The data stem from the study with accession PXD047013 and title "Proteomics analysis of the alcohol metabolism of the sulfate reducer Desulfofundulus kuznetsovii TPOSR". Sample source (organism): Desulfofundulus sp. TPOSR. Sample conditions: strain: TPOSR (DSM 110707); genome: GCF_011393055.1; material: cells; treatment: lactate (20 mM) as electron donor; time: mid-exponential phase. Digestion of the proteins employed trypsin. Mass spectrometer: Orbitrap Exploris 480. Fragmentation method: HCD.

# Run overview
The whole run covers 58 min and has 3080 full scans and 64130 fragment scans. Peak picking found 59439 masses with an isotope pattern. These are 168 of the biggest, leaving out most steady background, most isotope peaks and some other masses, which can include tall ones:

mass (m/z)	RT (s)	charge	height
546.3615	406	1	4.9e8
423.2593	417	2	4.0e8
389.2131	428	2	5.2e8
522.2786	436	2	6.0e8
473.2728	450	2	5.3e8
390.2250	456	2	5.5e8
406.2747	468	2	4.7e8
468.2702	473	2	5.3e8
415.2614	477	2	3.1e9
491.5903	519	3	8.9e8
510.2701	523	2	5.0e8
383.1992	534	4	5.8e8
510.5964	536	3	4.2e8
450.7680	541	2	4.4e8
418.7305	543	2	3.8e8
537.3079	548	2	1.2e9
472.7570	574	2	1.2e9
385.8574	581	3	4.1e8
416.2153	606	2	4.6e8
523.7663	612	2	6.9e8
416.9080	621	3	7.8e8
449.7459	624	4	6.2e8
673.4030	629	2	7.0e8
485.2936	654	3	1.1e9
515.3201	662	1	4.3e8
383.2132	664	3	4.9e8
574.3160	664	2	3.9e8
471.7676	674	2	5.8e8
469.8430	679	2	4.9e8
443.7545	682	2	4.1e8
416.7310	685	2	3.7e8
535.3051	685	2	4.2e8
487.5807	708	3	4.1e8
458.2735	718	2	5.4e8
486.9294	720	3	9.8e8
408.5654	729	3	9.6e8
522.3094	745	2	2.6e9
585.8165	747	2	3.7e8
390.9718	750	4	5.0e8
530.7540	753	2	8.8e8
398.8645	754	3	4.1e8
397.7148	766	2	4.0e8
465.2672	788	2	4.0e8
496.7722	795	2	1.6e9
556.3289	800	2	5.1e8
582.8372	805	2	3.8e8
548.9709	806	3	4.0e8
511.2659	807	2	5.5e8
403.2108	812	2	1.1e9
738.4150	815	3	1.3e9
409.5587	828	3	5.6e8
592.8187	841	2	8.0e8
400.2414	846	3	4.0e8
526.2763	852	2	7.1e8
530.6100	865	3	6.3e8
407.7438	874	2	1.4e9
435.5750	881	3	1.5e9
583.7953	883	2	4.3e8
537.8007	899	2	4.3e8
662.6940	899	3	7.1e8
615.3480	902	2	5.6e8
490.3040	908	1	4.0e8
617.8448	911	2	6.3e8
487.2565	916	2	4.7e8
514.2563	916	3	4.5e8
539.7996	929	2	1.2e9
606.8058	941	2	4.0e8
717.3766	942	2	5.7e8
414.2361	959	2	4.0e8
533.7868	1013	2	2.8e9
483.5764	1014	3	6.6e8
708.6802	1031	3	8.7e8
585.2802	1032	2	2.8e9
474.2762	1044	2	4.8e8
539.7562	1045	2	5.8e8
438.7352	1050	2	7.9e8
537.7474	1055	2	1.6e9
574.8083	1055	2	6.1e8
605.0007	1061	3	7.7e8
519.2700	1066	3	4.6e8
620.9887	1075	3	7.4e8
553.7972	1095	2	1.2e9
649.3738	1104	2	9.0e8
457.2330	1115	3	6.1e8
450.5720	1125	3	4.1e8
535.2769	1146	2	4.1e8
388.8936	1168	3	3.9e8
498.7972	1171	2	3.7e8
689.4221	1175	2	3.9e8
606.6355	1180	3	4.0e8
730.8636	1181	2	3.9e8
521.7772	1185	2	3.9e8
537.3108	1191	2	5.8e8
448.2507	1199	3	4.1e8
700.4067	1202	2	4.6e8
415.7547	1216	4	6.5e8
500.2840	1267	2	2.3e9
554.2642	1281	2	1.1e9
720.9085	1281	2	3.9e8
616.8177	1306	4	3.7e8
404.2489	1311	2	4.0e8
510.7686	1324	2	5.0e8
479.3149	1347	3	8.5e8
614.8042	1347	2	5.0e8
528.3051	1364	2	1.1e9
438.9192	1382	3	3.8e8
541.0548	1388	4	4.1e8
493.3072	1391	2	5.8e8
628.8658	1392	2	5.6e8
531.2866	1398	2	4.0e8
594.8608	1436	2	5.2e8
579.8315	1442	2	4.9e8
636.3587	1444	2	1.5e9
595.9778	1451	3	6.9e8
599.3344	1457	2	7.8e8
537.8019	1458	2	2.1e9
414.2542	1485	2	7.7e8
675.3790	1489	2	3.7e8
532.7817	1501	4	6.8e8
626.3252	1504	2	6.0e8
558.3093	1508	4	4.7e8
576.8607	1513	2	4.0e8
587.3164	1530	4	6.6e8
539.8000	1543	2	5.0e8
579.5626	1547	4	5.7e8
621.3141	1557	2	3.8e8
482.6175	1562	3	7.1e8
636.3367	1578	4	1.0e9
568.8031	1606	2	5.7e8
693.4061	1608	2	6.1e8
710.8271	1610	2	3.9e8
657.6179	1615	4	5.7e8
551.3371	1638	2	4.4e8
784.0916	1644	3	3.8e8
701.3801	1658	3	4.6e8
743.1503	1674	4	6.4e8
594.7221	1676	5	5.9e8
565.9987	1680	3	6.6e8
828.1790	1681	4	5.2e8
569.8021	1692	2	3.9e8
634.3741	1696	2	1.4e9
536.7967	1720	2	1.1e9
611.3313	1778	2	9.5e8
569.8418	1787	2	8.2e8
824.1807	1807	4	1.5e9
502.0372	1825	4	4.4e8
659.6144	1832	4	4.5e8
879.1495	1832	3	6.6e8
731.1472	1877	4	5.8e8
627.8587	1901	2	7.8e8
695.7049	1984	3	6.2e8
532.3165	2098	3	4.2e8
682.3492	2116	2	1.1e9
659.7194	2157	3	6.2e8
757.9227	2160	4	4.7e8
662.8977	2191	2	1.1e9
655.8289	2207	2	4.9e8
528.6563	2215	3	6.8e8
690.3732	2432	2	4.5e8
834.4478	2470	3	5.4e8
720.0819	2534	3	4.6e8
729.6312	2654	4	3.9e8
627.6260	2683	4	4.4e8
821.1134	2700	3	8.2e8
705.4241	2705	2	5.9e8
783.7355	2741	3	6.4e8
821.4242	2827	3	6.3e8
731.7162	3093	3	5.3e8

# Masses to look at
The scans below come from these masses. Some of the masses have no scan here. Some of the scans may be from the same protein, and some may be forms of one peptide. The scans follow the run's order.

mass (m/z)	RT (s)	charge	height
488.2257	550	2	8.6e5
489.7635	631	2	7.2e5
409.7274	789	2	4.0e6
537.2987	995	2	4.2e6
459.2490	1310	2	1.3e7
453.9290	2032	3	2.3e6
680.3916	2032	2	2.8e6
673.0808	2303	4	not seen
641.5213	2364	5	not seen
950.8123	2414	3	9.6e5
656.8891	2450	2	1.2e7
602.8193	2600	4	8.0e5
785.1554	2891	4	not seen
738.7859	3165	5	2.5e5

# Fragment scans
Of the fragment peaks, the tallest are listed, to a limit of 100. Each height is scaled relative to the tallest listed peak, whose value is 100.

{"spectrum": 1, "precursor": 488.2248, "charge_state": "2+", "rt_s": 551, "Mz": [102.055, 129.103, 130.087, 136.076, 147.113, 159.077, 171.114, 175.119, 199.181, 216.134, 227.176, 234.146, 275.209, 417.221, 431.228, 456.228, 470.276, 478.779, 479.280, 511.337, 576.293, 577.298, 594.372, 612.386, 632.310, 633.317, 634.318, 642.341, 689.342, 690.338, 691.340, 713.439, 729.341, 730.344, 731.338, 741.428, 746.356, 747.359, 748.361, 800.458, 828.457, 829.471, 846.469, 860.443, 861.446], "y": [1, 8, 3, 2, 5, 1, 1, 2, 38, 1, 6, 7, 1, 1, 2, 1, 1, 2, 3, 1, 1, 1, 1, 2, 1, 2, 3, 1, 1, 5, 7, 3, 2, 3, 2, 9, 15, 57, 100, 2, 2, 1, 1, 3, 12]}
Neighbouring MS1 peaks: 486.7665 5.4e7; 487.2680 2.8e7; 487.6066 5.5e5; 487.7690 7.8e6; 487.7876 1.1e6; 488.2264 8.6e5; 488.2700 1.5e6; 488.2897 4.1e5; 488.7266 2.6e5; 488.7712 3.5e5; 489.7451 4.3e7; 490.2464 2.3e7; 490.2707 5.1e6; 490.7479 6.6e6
Match: DAM(ox)GHGMLK
Probability correct: 0.90
Peak annotations: 147.113 (y1), 642.341 (y6), 129.103 (y1-H2O), 130.087 (y1-NH3), 431.228 (y4-NH3), 159.077 (a2), 456.228 (precursor-CH4SO++)

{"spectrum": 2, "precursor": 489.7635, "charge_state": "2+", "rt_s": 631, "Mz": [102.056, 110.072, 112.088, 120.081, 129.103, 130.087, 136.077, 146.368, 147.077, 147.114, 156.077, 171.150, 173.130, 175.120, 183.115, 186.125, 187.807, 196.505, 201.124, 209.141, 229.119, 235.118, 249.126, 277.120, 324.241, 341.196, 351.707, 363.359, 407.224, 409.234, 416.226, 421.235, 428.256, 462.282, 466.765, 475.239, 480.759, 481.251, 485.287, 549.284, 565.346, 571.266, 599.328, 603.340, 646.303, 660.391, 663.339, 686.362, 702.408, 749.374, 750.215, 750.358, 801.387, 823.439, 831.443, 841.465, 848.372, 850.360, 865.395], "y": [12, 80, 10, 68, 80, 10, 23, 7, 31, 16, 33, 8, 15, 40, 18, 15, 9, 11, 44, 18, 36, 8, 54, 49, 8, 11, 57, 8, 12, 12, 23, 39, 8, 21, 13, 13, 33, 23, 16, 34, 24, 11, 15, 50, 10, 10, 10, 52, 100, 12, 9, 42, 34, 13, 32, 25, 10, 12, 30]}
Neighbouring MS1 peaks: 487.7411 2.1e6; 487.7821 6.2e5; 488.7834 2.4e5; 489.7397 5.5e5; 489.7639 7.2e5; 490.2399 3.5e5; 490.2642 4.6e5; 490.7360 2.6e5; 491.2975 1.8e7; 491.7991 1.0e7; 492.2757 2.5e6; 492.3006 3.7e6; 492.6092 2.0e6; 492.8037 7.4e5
Match: FEVKRYH
Probability correct: 0.99
Peak annotations: 156.077 (y1), 475.239 (y3), 603.340 (y4), 702.408 (y5), 351.707 (y5++), 831.443 (y6), 416.226 (y6++), 277.120 (b2), 660.391 (b5), 823.439 (b6), 407.224 (y6-H2O++), 249.126 (a2), 480.759 (precursor-H2O++), 481.251 (precursor-NH3++), 201.124 (int(EV-CO)), 229.119 (int(EV)), 102.056 (imm. E), 110.072 (imm. H), 112.088 (imm. R-NH3), 120.081 (imm. F), 136.077 (imm. Y)

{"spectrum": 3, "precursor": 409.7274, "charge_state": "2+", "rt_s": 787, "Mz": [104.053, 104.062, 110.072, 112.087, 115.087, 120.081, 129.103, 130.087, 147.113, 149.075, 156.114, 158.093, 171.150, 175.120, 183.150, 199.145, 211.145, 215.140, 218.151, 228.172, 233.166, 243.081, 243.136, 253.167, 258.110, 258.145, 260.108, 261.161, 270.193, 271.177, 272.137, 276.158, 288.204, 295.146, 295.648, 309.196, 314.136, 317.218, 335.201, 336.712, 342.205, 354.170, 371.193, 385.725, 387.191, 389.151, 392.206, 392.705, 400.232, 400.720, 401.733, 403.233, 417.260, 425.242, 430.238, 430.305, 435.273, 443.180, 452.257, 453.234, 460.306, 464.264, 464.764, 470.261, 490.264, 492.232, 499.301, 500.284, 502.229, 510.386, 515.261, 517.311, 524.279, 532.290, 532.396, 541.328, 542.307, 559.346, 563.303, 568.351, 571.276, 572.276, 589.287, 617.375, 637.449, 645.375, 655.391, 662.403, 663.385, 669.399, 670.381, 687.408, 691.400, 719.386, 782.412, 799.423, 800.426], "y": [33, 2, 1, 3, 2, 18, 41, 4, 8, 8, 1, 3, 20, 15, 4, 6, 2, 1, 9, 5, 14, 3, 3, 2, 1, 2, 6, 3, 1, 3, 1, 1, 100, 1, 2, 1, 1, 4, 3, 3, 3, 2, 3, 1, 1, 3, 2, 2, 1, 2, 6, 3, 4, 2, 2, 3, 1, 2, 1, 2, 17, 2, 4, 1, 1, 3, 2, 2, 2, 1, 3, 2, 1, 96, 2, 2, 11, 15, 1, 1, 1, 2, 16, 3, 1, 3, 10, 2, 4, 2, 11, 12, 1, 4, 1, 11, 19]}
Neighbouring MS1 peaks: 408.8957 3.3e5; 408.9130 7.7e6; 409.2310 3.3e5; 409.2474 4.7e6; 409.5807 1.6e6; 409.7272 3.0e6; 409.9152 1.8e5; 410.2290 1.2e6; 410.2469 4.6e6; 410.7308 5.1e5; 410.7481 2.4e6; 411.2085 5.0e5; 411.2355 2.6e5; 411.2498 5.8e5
Match: MQELVAK
Probability correct: 0.99
Peak annotations: 147.113 (y1), 218.151 (y2), 317.218 (y3), 430.305 (y4), 559.346 (y5), 687.408 (y6), 260.108 (b2), 389.151 (b3), 502.229 (b4), 129.103 (y1-H2O), 130.087 (y1-NH3), 669.399 (y6-H2O), 670.381 (y6-NH3), 335.201 (y6-H2O++), 243.081 (b2-NH3), 400.720 (precursor-H2O++), 104.053 (imm. M)

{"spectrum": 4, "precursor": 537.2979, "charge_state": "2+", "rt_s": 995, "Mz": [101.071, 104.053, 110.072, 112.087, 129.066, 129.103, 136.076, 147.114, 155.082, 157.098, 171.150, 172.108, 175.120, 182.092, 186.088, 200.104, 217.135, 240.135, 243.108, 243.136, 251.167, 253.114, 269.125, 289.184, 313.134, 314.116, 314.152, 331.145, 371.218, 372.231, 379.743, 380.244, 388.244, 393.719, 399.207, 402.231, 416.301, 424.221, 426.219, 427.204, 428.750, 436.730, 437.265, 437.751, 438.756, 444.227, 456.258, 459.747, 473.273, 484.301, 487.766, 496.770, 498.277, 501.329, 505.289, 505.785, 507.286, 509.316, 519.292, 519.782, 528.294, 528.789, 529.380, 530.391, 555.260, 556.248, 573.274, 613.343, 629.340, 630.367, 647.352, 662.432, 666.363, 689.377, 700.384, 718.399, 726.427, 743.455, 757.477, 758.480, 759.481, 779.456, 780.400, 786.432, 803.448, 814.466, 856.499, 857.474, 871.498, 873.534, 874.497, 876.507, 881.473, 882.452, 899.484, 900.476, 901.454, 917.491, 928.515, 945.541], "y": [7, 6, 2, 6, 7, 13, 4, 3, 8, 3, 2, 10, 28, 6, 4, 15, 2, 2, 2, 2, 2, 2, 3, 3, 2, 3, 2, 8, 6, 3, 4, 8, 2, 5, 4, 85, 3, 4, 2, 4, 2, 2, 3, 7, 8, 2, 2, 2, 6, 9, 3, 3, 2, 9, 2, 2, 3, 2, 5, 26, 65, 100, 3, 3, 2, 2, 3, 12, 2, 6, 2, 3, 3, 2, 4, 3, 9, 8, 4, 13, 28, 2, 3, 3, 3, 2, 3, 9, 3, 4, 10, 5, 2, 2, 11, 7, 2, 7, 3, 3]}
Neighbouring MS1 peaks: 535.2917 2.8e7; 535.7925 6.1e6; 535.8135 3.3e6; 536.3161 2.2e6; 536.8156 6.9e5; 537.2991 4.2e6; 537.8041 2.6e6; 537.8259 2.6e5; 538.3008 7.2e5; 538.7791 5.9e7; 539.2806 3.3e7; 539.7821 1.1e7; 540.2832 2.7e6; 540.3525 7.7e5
Match: QAMLELGRR
Probability correct: 0.99
Peak annotations: 175.120 (y1), 388.244 (y3), 501.329 (y4), 251.167 (y4++), 630.367 (y5), 743.455 (y6), 372.231 (y6++), 874.497 (y7), 437.751 (y7++), 945.541 (y8), 473.273 (y8++), 200.104 (b2), 331.145 (b3), 444.227 (b4), 573.274 (b5), 899.484 (b8), 371.218 (y3-NH3), 484.301 (y4-NH3), 613.343 (y5-NH3), 726.427 (y6-NH3), 857.474 (y7-NH3), 428.750 (y7-H2O++), 928.515 (y8-NH3), 182.092 (b2-H2O), 313.134 (b3-H2O), 314.116 (b3-NH3), 426.219 (b4-H2O), 427.204 (b4-NH3), 555.260 (b5-H2O), 556.248 (b5-NH3), 881.473 (b8-H2O), 882.452 (b8-NH3), 101.071 (a1), 172.108 (a2), 528.294 (precursor-H2O++), 528.789 (precursor-NH3++), 243.136 (int(LE)), 456.258 (int(ELGR)), 104.053 (imm. M), 112.087 (imm. R-NH3)

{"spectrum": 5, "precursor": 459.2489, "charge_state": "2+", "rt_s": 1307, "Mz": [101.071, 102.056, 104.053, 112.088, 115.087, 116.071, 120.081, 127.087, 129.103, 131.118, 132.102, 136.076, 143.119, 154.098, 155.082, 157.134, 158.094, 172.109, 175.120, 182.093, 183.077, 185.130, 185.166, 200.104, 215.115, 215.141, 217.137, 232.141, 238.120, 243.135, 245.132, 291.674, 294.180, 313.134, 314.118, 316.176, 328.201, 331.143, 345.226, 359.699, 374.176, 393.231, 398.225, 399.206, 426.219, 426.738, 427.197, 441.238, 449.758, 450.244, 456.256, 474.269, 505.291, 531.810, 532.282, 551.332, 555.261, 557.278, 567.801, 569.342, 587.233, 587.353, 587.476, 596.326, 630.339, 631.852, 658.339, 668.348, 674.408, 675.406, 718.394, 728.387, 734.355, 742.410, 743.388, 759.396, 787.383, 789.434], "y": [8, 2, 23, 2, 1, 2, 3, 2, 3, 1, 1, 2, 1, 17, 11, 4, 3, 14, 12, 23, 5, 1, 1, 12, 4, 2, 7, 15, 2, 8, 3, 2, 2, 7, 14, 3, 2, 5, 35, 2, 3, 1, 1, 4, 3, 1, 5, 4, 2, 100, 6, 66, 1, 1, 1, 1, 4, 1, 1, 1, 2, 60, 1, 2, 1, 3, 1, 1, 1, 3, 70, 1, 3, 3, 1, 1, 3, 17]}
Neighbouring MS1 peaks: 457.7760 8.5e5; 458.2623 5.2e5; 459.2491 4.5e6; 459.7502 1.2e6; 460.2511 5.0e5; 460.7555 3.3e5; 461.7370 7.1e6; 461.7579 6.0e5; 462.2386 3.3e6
Compared with scan 4, the neutral mass is about 156.10 Da lighter. Recurring here: that scan's b2, b3 and y1. Shifted by that mass, divided by the ion's charge: that scan's y3 to 232.141 (y2 here), y4 to 345.226 (y3 here), y5 to 474.269 (y4 here), y6 to 587.353 (y5 here), y6++ to 294.180 (y5++ here).
Match: QAMLELGR
Probability correct: 0.99
Peak annotations: 175.120 (y1), 232.141 (y2), 345.226 (y3), 474.269 (y4), 587.353 (y5), 294.180 (y5++), 718.394 (y6), 359.699 (y6++), 789.434 (y7), 200.104 (b2), 331.143 (b3), 158.094 (y1-NH3), 215.115 (y2-NH3), 328.201 (y3-NH3), 456.256 (y4-H2O), 569.342 (y5-H2O), 182.093 (b2-H2O), 183.077 (b2-NH3), 313.134 (b3-H2O), 314.118 (b3-NH3), 426.219 (b4-H2O), 555.261 (b5-H2O), 668.348 (b6-H2O), 101.071 (a1), 172.109 (a2), 450.244 (precursor-H2O++), 215.141 (int(LE-CO)), 217.137 (int(ML-CO)), 243.135 (int(LE)), 245.132 (int(ML)), 374.176 (int(MLE)), 102.056 (imm. E), 104.053 (imm. M), 112.088 (imm. R-NH3)

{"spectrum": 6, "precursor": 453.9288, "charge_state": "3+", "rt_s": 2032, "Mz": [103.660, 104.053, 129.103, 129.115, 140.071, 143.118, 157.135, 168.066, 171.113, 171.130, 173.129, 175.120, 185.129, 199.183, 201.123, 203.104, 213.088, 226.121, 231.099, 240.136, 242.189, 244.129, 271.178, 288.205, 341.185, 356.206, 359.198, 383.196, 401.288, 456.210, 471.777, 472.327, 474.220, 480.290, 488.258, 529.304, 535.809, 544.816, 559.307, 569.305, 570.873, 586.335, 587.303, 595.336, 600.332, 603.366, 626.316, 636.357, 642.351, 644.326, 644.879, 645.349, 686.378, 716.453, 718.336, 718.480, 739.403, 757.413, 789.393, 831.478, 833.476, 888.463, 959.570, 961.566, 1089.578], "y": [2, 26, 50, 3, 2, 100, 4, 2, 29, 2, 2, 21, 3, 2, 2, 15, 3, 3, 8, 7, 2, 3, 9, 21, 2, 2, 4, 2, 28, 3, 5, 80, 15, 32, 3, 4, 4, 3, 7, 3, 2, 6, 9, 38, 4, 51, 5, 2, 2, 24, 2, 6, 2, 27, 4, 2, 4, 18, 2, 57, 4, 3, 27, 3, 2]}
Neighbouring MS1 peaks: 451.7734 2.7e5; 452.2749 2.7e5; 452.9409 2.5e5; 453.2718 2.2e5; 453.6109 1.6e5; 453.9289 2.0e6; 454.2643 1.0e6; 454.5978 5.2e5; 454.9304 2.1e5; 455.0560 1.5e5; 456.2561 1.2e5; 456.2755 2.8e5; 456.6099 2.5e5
Match: AVTEKDIMAILR
Probability correct: 0.99
Peak annotations: 175.120 (y1), 288.205 (y2), 401.288 (y3), 472.327 (y4), 603.366 (y5), 716.453 (y6), 831.478 (y7), 959.570 (y8), 480.290 (y8++), 544.816 (y9++), 595.336 (y10++), 171.113 (b2), 529.304 (b5), 644.326 (b6), 757.413 (b7), 888.463 (b8), 271.178 (y2-NH3), 586.335 (y5-NH3), 471.777 (y8-NH3++), 535.809 (y9-H2O++), 636.357 (y11-NH3++), 383.196 (b4-H2O), 626.316 (b6-H2O), 739.403 (b7-H2O), 143.118 (a2), 157.135 (int(AI-CO)), 173.129 (int(VT-CO)), 185.129 (int(AI)), 201.123 (int(VT)), 203.104 (int(TE-CO)), 213.088 (int(TE-H2O)), 231.099 (int(TE)), 244.129 (int(KD)), 474.220 (int(TEKD)), 488.258 (int(KDIM)), 104.053 (imm. M), 129.115 (imm. R)

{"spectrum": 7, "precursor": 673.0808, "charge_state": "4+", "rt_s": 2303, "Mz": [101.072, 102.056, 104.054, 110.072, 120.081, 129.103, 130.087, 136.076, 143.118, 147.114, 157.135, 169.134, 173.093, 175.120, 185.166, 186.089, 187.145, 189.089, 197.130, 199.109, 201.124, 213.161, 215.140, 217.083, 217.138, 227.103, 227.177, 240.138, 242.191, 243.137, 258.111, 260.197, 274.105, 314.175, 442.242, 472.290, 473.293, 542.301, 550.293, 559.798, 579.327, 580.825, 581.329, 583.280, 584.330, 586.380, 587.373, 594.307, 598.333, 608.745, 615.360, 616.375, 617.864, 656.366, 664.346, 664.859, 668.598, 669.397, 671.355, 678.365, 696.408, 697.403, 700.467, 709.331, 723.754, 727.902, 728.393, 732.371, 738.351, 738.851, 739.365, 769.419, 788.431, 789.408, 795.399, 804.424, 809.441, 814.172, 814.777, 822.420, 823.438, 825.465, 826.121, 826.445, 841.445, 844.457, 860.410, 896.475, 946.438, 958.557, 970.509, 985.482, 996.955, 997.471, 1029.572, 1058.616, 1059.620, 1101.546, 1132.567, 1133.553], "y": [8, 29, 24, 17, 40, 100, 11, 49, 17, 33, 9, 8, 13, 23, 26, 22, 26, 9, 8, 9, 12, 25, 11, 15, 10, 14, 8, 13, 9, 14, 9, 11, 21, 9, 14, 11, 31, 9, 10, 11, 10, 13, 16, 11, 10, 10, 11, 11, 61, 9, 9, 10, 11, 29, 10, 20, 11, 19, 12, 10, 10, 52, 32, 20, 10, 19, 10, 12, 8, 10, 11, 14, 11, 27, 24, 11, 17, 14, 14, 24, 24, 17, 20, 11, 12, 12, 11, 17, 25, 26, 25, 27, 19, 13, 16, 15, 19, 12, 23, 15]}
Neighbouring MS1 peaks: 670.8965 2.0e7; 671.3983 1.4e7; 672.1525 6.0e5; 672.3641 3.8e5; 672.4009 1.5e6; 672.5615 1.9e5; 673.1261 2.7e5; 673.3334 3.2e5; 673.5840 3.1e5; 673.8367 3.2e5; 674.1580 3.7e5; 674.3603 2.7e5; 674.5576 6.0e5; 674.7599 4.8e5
Match: RLGDVGVTGDMIEGMAKDAMGHGMLK
Probability correct: 0.90
Peak annotations: 147.114 (y1), 260.197 (y2), 738.351 (y14++), 860.410 (y16++), 946.438 (y18++), 996.955 (y19++), 442.242 (b4), 598.333 (b6), 697.403 (b7), 970.509 (b10), 1101.546 (b11), 129.103 (y1-H2O), 130.087 (y1-NH3), 102.056 (imm. E), 104.054 (imm. M), 110.072 (imm. H), 738.851 (y14++ isotope)
Probably co-isolated: VLFYLDTGGGFR, charge 2, m/z 672.85; its peaks: 175.120 (y1), 213.161 (b2), 594.307 (y6), 709.331 (y7), 822.420 (y8), 985.482 (y9)

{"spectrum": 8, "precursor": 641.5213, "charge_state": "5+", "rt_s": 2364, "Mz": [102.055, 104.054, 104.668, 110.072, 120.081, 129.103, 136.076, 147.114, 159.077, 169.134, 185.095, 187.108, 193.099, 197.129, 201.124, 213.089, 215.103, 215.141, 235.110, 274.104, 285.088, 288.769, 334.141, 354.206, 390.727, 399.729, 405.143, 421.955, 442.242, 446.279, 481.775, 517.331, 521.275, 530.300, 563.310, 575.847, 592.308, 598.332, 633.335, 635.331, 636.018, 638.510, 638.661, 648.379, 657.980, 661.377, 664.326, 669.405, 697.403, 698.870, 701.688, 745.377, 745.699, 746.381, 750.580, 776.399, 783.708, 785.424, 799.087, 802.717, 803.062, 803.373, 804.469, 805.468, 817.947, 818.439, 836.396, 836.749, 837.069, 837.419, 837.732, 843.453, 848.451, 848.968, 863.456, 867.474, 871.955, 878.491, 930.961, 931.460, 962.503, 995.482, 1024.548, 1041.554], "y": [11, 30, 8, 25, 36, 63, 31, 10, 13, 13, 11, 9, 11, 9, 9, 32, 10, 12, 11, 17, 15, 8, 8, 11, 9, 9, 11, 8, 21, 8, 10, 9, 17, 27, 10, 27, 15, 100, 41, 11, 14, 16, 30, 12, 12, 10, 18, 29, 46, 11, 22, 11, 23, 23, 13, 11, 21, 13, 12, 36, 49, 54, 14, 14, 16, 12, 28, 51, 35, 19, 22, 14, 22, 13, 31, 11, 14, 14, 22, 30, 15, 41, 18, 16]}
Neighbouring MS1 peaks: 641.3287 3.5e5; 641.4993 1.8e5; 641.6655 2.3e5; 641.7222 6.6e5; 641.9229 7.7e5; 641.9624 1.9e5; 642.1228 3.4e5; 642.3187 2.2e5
Against scan 7, this peptide measures about 514.28 Da heavier. Shared peaks include that scan's b4, b6 and b7. Moved by the same mass, divided by the ion's charge: that scan's y1 to 661.377 (y5 here), y14++ to 995.482 (y18++ here).
Match: RLGDVGVTGDMIEGMAKDAMGHGMLKFNPR
Probability correct: 0.85
Close rivals: anything else (prob. 0.15)
Peak annotations: 661.377 (y5), 481.775 (y8++), 930.961 (y17++), 995.482 (y18++), 701.688 (y19+++), 783.708 (y21+++), 802.717 (y22+++), 836.396 (y23+++), 442.242 (b4), 598.332 (b6), 697.403 (b7), 399.729 (b8++), 390.727 (b8-H2O++), 669.405 (a7), 274.104 (int(TGD)), 405.143 (int(TGDM)), 102.055 (imm. E), 104.054 (imm. M), 110.072 (imm. H), 120.081 (imm. F), 931.460 (y17++ isotope)

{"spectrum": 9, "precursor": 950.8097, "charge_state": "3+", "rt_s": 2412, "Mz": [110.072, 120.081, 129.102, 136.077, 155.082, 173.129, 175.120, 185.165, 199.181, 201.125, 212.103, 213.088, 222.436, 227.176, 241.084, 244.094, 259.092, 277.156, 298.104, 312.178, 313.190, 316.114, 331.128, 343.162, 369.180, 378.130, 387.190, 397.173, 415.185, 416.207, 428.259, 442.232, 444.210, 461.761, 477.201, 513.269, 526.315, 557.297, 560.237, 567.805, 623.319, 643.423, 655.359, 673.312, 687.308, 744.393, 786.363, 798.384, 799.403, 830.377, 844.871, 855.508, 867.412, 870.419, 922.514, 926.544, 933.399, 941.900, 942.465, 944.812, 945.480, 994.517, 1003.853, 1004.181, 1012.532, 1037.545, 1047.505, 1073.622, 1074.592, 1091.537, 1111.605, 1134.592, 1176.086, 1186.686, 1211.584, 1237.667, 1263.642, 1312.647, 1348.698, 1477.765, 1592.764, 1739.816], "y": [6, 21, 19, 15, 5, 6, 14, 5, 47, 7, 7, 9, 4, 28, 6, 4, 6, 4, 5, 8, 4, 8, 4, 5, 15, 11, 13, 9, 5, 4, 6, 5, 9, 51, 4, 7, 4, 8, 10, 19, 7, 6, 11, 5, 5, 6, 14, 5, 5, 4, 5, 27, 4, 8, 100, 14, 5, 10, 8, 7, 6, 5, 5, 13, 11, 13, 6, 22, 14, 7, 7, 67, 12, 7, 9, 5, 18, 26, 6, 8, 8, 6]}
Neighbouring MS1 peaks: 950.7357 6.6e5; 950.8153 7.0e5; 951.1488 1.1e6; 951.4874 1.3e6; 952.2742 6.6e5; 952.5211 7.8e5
Match: ILSDAGIENVVFDDVEPDPGLETIHR
Probability correct: 0.99
Peak annotations: 175.120 (y1), 312.178 (y2), 526.315 (y4), 655.359 (y5), 922.514 (y8), 461.761 (y8++), 1037.545 (y9), 1134.592 (y10), 567.805 (y10++), 1263.642 (y11), 1592.764 (y14), 1739.816 (y15), 870.419 (y15++), 1176.086 (y21++), 1211.584 (y22++), 1312.647 (y24++), 227.176 (b2), 557.297 (b6), 1012.532 (b10), 1111.605 (b11), 623.319 (y11-H2O++), 994.517 (b10-H2O), 199.181 (a2), 944.812 (precursor-H2O+++), 155.082 (int(PG)), 173.129 (int(LS-CO)), 201.125 (int(LS)), 213.088 (int(PD)), 244.094 (int(EN)), 313.190 (int(NVV)), 331.128 (int(SDAG)), 343.162 (int(ENV)), 378.130 (int(FDD)), 387.190 (int(LSDA)), 442.232 (int(ENVV)), 477.201 (int(VFDD)), 110.072 (imm. H), 120.081 (imm. F)

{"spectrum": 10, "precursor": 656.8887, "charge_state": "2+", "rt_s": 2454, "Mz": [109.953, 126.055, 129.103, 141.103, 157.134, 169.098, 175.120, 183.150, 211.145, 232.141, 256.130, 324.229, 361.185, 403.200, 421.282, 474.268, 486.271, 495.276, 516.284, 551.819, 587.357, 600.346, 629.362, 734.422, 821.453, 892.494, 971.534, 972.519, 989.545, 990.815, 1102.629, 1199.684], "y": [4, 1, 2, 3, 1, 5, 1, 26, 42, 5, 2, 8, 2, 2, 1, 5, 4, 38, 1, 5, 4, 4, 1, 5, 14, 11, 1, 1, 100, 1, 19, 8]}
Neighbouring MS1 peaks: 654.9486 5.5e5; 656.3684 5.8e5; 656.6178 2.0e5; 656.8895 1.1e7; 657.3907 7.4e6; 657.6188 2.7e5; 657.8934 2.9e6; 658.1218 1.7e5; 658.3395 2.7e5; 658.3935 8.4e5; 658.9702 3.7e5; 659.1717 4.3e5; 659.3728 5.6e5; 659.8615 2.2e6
Match: IPLPASFILEGR
Probability correct: 0.99
Peak annotations: 175.120 (y1), 232.141 (y2), 361.185 (y3), 474.268 (y4), 587.357 (y5), 734.422 (y6), 821.453 (y7), 892.494 (y8), 989.545 (y9), 495.276 (y9++), 1102.629 (y10), 551.819 (y10++), 1199.684 (y11), 600.346 (y11++), 211.145 (b2), 324.229 (b3), 421.282 (b4), 971.534 (y9-H2O), 972.519 (y9-NH3), 486.271 (y9-H2O++), 183.150 (a2), 141.103 (int(PA-CO)), 169.098 (int(PA)), 256.130 (int(PAS)), 403.200 (int(PASF)), 516.284 (int(PASFI))

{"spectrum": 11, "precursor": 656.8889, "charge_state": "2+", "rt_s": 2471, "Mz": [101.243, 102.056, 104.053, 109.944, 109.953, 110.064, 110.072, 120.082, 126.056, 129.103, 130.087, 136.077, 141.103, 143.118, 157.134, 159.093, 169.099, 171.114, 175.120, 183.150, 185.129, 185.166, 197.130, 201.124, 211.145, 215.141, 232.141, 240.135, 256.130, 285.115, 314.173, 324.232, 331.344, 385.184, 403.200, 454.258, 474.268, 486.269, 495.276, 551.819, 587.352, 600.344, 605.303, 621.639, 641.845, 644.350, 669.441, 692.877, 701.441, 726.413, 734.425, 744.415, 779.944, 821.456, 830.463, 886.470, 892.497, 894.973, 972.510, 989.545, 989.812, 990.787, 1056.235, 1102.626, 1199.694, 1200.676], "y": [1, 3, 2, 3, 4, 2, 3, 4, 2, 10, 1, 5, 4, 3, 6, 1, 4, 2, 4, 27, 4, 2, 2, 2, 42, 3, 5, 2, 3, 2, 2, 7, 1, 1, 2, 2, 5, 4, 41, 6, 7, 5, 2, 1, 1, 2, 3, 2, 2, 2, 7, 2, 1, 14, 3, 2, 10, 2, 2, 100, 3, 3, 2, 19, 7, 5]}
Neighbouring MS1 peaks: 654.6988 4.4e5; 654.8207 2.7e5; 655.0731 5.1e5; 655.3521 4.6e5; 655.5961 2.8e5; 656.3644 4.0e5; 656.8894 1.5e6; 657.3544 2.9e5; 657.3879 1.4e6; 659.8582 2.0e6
The same precursor as scan 10 and at about the same time. The peaks in common include that scan's y7, y8, y9, y9++, y10, y10++, y11 and y11++.
Match: IPLPASFILEGR
Probability correct: 0.99
Peak annotations: 175.120 (y1), 232.141 (y2), 474.268 (y4), 587.352 (y5), 734.425 (y6), 821.456 (y7), 892.497 (y8), 989.545 (y9), 495.276 (y9++), 1102.626 (y10), 551.819 (y10++), 1199.694 (y11), 600.344 (y11++), 211.145 (b2), 324.232 (b3), 726.413 (b7), 972.510 (y9-NH3), 486.269 (y9-H2O++), 183.150 (a2), 141.103 (int(PA-CO)), 169.099 (int(PA)), 256.130 (int(PAS)), 403.200 (int(PASF)), 102.056 (imm. E), 120.082 (imm. F)

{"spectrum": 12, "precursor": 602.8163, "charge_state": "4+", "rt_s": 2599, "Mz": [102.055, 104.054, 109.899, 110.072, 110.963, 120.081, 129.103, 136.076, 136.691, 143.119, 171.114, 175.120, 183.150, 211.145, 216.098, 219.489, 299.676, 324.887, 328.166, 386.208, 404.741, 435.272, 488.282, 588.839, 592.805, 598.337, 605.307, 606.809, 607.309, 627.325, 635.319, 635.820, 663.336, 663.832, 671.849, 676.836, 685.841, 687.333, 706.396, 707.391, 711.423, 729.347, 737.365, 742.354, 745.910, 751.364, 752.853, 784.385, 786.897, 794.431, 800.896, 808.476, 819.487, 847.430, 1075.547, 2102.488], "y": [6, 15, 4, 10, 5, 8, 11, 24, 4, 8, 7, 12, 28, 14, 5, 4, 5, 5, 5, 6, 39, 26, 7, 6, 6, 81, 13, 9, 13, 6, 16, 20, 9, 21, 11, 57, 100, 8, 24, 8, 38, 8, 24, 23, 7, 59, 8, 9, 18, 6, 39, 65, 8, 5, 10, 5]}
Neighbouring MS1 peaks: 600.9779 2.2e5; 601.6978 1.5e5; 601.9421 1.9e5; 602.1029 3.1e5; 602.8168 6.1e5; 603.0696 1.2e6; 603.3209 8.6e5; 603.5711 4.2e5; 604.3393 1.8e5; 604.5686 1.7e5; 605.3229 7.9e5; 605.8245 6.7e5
Match: RYGLDLELDHGTMVPLYFLR
Probability correct: 0.99
Peak annotations: 175.120 (y1), 435.272 (y3), 598.337 (y4), 299.676 (y4++), 711.423 (y5), 808.476 (y6), 404.741 (y6++), 605.307 (b5), 847.430 (b7), 1075.547 (b9), 606.809 (b10++), 635.319 (b11++), 685.841 (b12++), 751.364 (b13++), 800.896 (b14++), 676.836 (b12-H2O++), 742.354 (b13-H2O++), 143.119 (int(GL-CO)), 171.114 (int(GL)), 183.150 (int(PL-CO)), 211.145 (int(PL)), 102.055 (imm. E), 104.054 (imm. M), 110.072 (imm. H), 120.081 (imm. F), 136.076 (imm. Y), 607.309 (b10++ isotope), 635.820 (b11++ isotope)

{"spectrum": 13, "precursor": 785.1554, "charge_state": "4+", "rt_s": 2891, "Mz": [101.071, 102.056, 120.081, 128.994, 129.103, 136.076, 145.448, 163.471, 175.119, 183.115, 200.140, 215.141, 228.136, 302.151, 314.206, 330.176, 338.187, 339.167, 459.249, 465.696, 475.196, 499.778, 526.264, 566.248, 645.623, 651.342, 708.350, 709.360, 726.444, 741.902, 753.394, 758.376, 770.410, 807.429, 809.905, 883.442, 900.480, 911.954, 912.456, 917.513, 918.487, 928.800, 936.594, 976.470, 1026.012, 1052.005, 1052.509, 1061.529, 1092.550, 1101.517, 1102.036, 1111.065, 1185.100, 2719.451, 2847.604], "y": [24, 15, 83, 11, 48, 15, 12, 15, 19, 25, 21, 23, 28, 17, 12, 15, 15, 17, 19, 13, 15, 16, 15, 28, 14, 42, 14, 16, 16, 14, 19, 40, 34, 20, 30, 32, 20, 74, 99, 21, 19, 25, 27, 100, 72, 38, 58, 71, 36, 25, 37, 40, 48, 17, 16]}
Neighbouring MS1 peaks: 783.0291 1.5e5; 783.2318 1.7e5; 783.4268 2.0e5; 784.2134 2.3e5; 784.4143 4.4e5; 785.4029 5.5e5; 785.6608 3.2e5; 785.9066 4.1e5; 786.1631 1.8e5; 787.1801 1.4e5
Match: QVQPGFLFVAVEGFTTDGHRYVEQAVSR
Probability correct: 0.90
Peak annotations: 175.119 (y1), 651.342 (y11++), 809.905 (y14++), 883.442 (y15++), 911.954 (y16++), 976.470 (y17++), 1026.012 (y18++), 1061.529 (y19++), 1111.065 (y20++), 228.136 (b2), 1052.509 (y19-H2O++), 338.187 (b3-H2O), 339.167 (b3-NH3), 753.394 (b7-NH3), 900.480 (b8-NH3), 101.071 (a1), 200.140 (a2), 302.151 (int(PGF)), 102.056 (imm. E), 120.081 (imm. F), 136.076 (imm. Y), 912.456 (y16++ isotope)

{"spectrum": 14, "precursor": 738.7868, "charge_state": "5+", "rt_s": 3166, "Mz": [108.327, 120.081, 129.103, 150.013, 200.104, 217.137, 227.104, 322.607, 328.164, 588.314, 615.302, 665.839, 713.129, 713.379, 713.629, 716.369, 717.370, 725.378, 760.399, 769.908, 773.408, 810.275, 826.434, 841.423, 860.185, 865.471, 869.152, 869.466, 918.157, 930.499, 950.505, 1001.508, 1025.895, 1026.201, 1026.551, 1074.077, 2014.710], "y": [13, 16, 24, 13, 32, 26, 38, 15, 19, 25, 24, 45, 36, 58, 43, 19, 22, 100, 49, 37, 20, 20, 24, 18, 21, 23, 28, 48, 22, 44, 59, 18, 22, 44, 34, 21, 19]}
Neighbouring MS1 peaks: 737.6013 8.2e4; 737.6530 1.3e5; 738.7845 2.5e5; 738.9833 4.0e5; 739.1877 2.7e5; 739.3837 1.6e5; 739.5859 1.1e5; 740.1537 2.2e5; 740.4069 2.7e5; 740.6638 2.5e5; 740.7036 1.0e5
Match: unknown

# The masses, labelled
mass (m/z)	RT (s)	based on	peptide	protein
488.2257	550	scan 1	DAM(ox)GHGMLK	Alcohol dehydrogenase (A0A1M6F877)
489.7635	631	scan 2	FEVKRYH	Uncharacterized protein, PH0010 family/AmmeMemoRadiSam system protein A/AmmeMemoRadiSam system protein B (A0A1M6GT29)
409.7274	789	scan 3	MQELVAK	Predicted ATPase of the ABC class (A0A1M6BNC2)
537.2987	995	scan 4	QAMLELGRR	Uncharacterized protein, PH0010 family/AmmeMemoRadiSam system protein A/AmmeMemoRadiSam system protein B (A0A1M6GT29)
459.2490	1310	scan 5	QAMLELGR	Uncharacterized protein, PH0010 family/AmmeMemoRadiSam system protein A/AmmeMemoRadiSam system protein B (A0A1M6GT29)
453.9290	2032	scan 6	AVTEKDIMAILR	Alcohol dehydrogenase (A0A1M6F877)
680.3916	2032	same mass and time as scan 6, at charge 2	AVTEKDIMAILR	Alcohol dehydrogenase (A0A1M6F877)
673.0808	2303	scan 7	RLGDVGVTGDMIEGMAKDAMGHGMLK	Alcohol dehydrogenase (A0A1M6F877)
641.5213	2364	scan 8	RLGDVGVTGDMIEGMAKDAMGHGMLKFNPR	Alcohol dehydrogenase (A0A1M6F877)
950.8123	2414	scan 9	ILSDAGIENVVFDDVEPDPGLETIHR	Alcohol dehydrogenase (A0A1M6F877)
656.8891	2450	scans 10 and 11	IPLPASFILEGR	Predicted ATPase of the ABC class (A0A1M6BNC2)
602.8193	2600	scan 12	RYGLDLELDHGTMVPLYFLR	Uncharacterized protein, PH0010 family/AmmeMemoRadiSam system protein A/AmmeMemoRadiSam system protein B (A0A1M6GT29)
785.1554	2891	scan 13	QVQPGFLFVAVEGFTTDGHRYVEQAVSR	murE
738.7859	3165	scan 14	unlabelled	-

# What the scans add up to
- Scans 1, 6, 7, 8 and 9: 5 peptides of Alcohol dehydrogenase (SAMN02745219_01399, A0A1M6F877, Desulfofundulus thermosubterraneus). These scans cover residues 54-79 and 340-381 of its 384 residues.
- Scans 2, 4, 5 and 12: 4 peptides of Uncharacterized protein, PH0010 family/AmmeMemoRadiSam system protein A/AmmeMemoRadiSam system protein B (SAMN02745219_01822, A0A1M6GT29, Desulfofundulus thermosubterraneus). These scans cover residues 32-40, 118-137 and 461-467 of its 467 residues.
- Scans 3, 10 and 11: 2 peptides of Predicted ATPase of the ABC class (SAMN02745219_00454, A0A1M6BNC2, Desulfofundulus thermosubterraneus). These scans cover residues 367-373 and 454-465 of its 572 residues.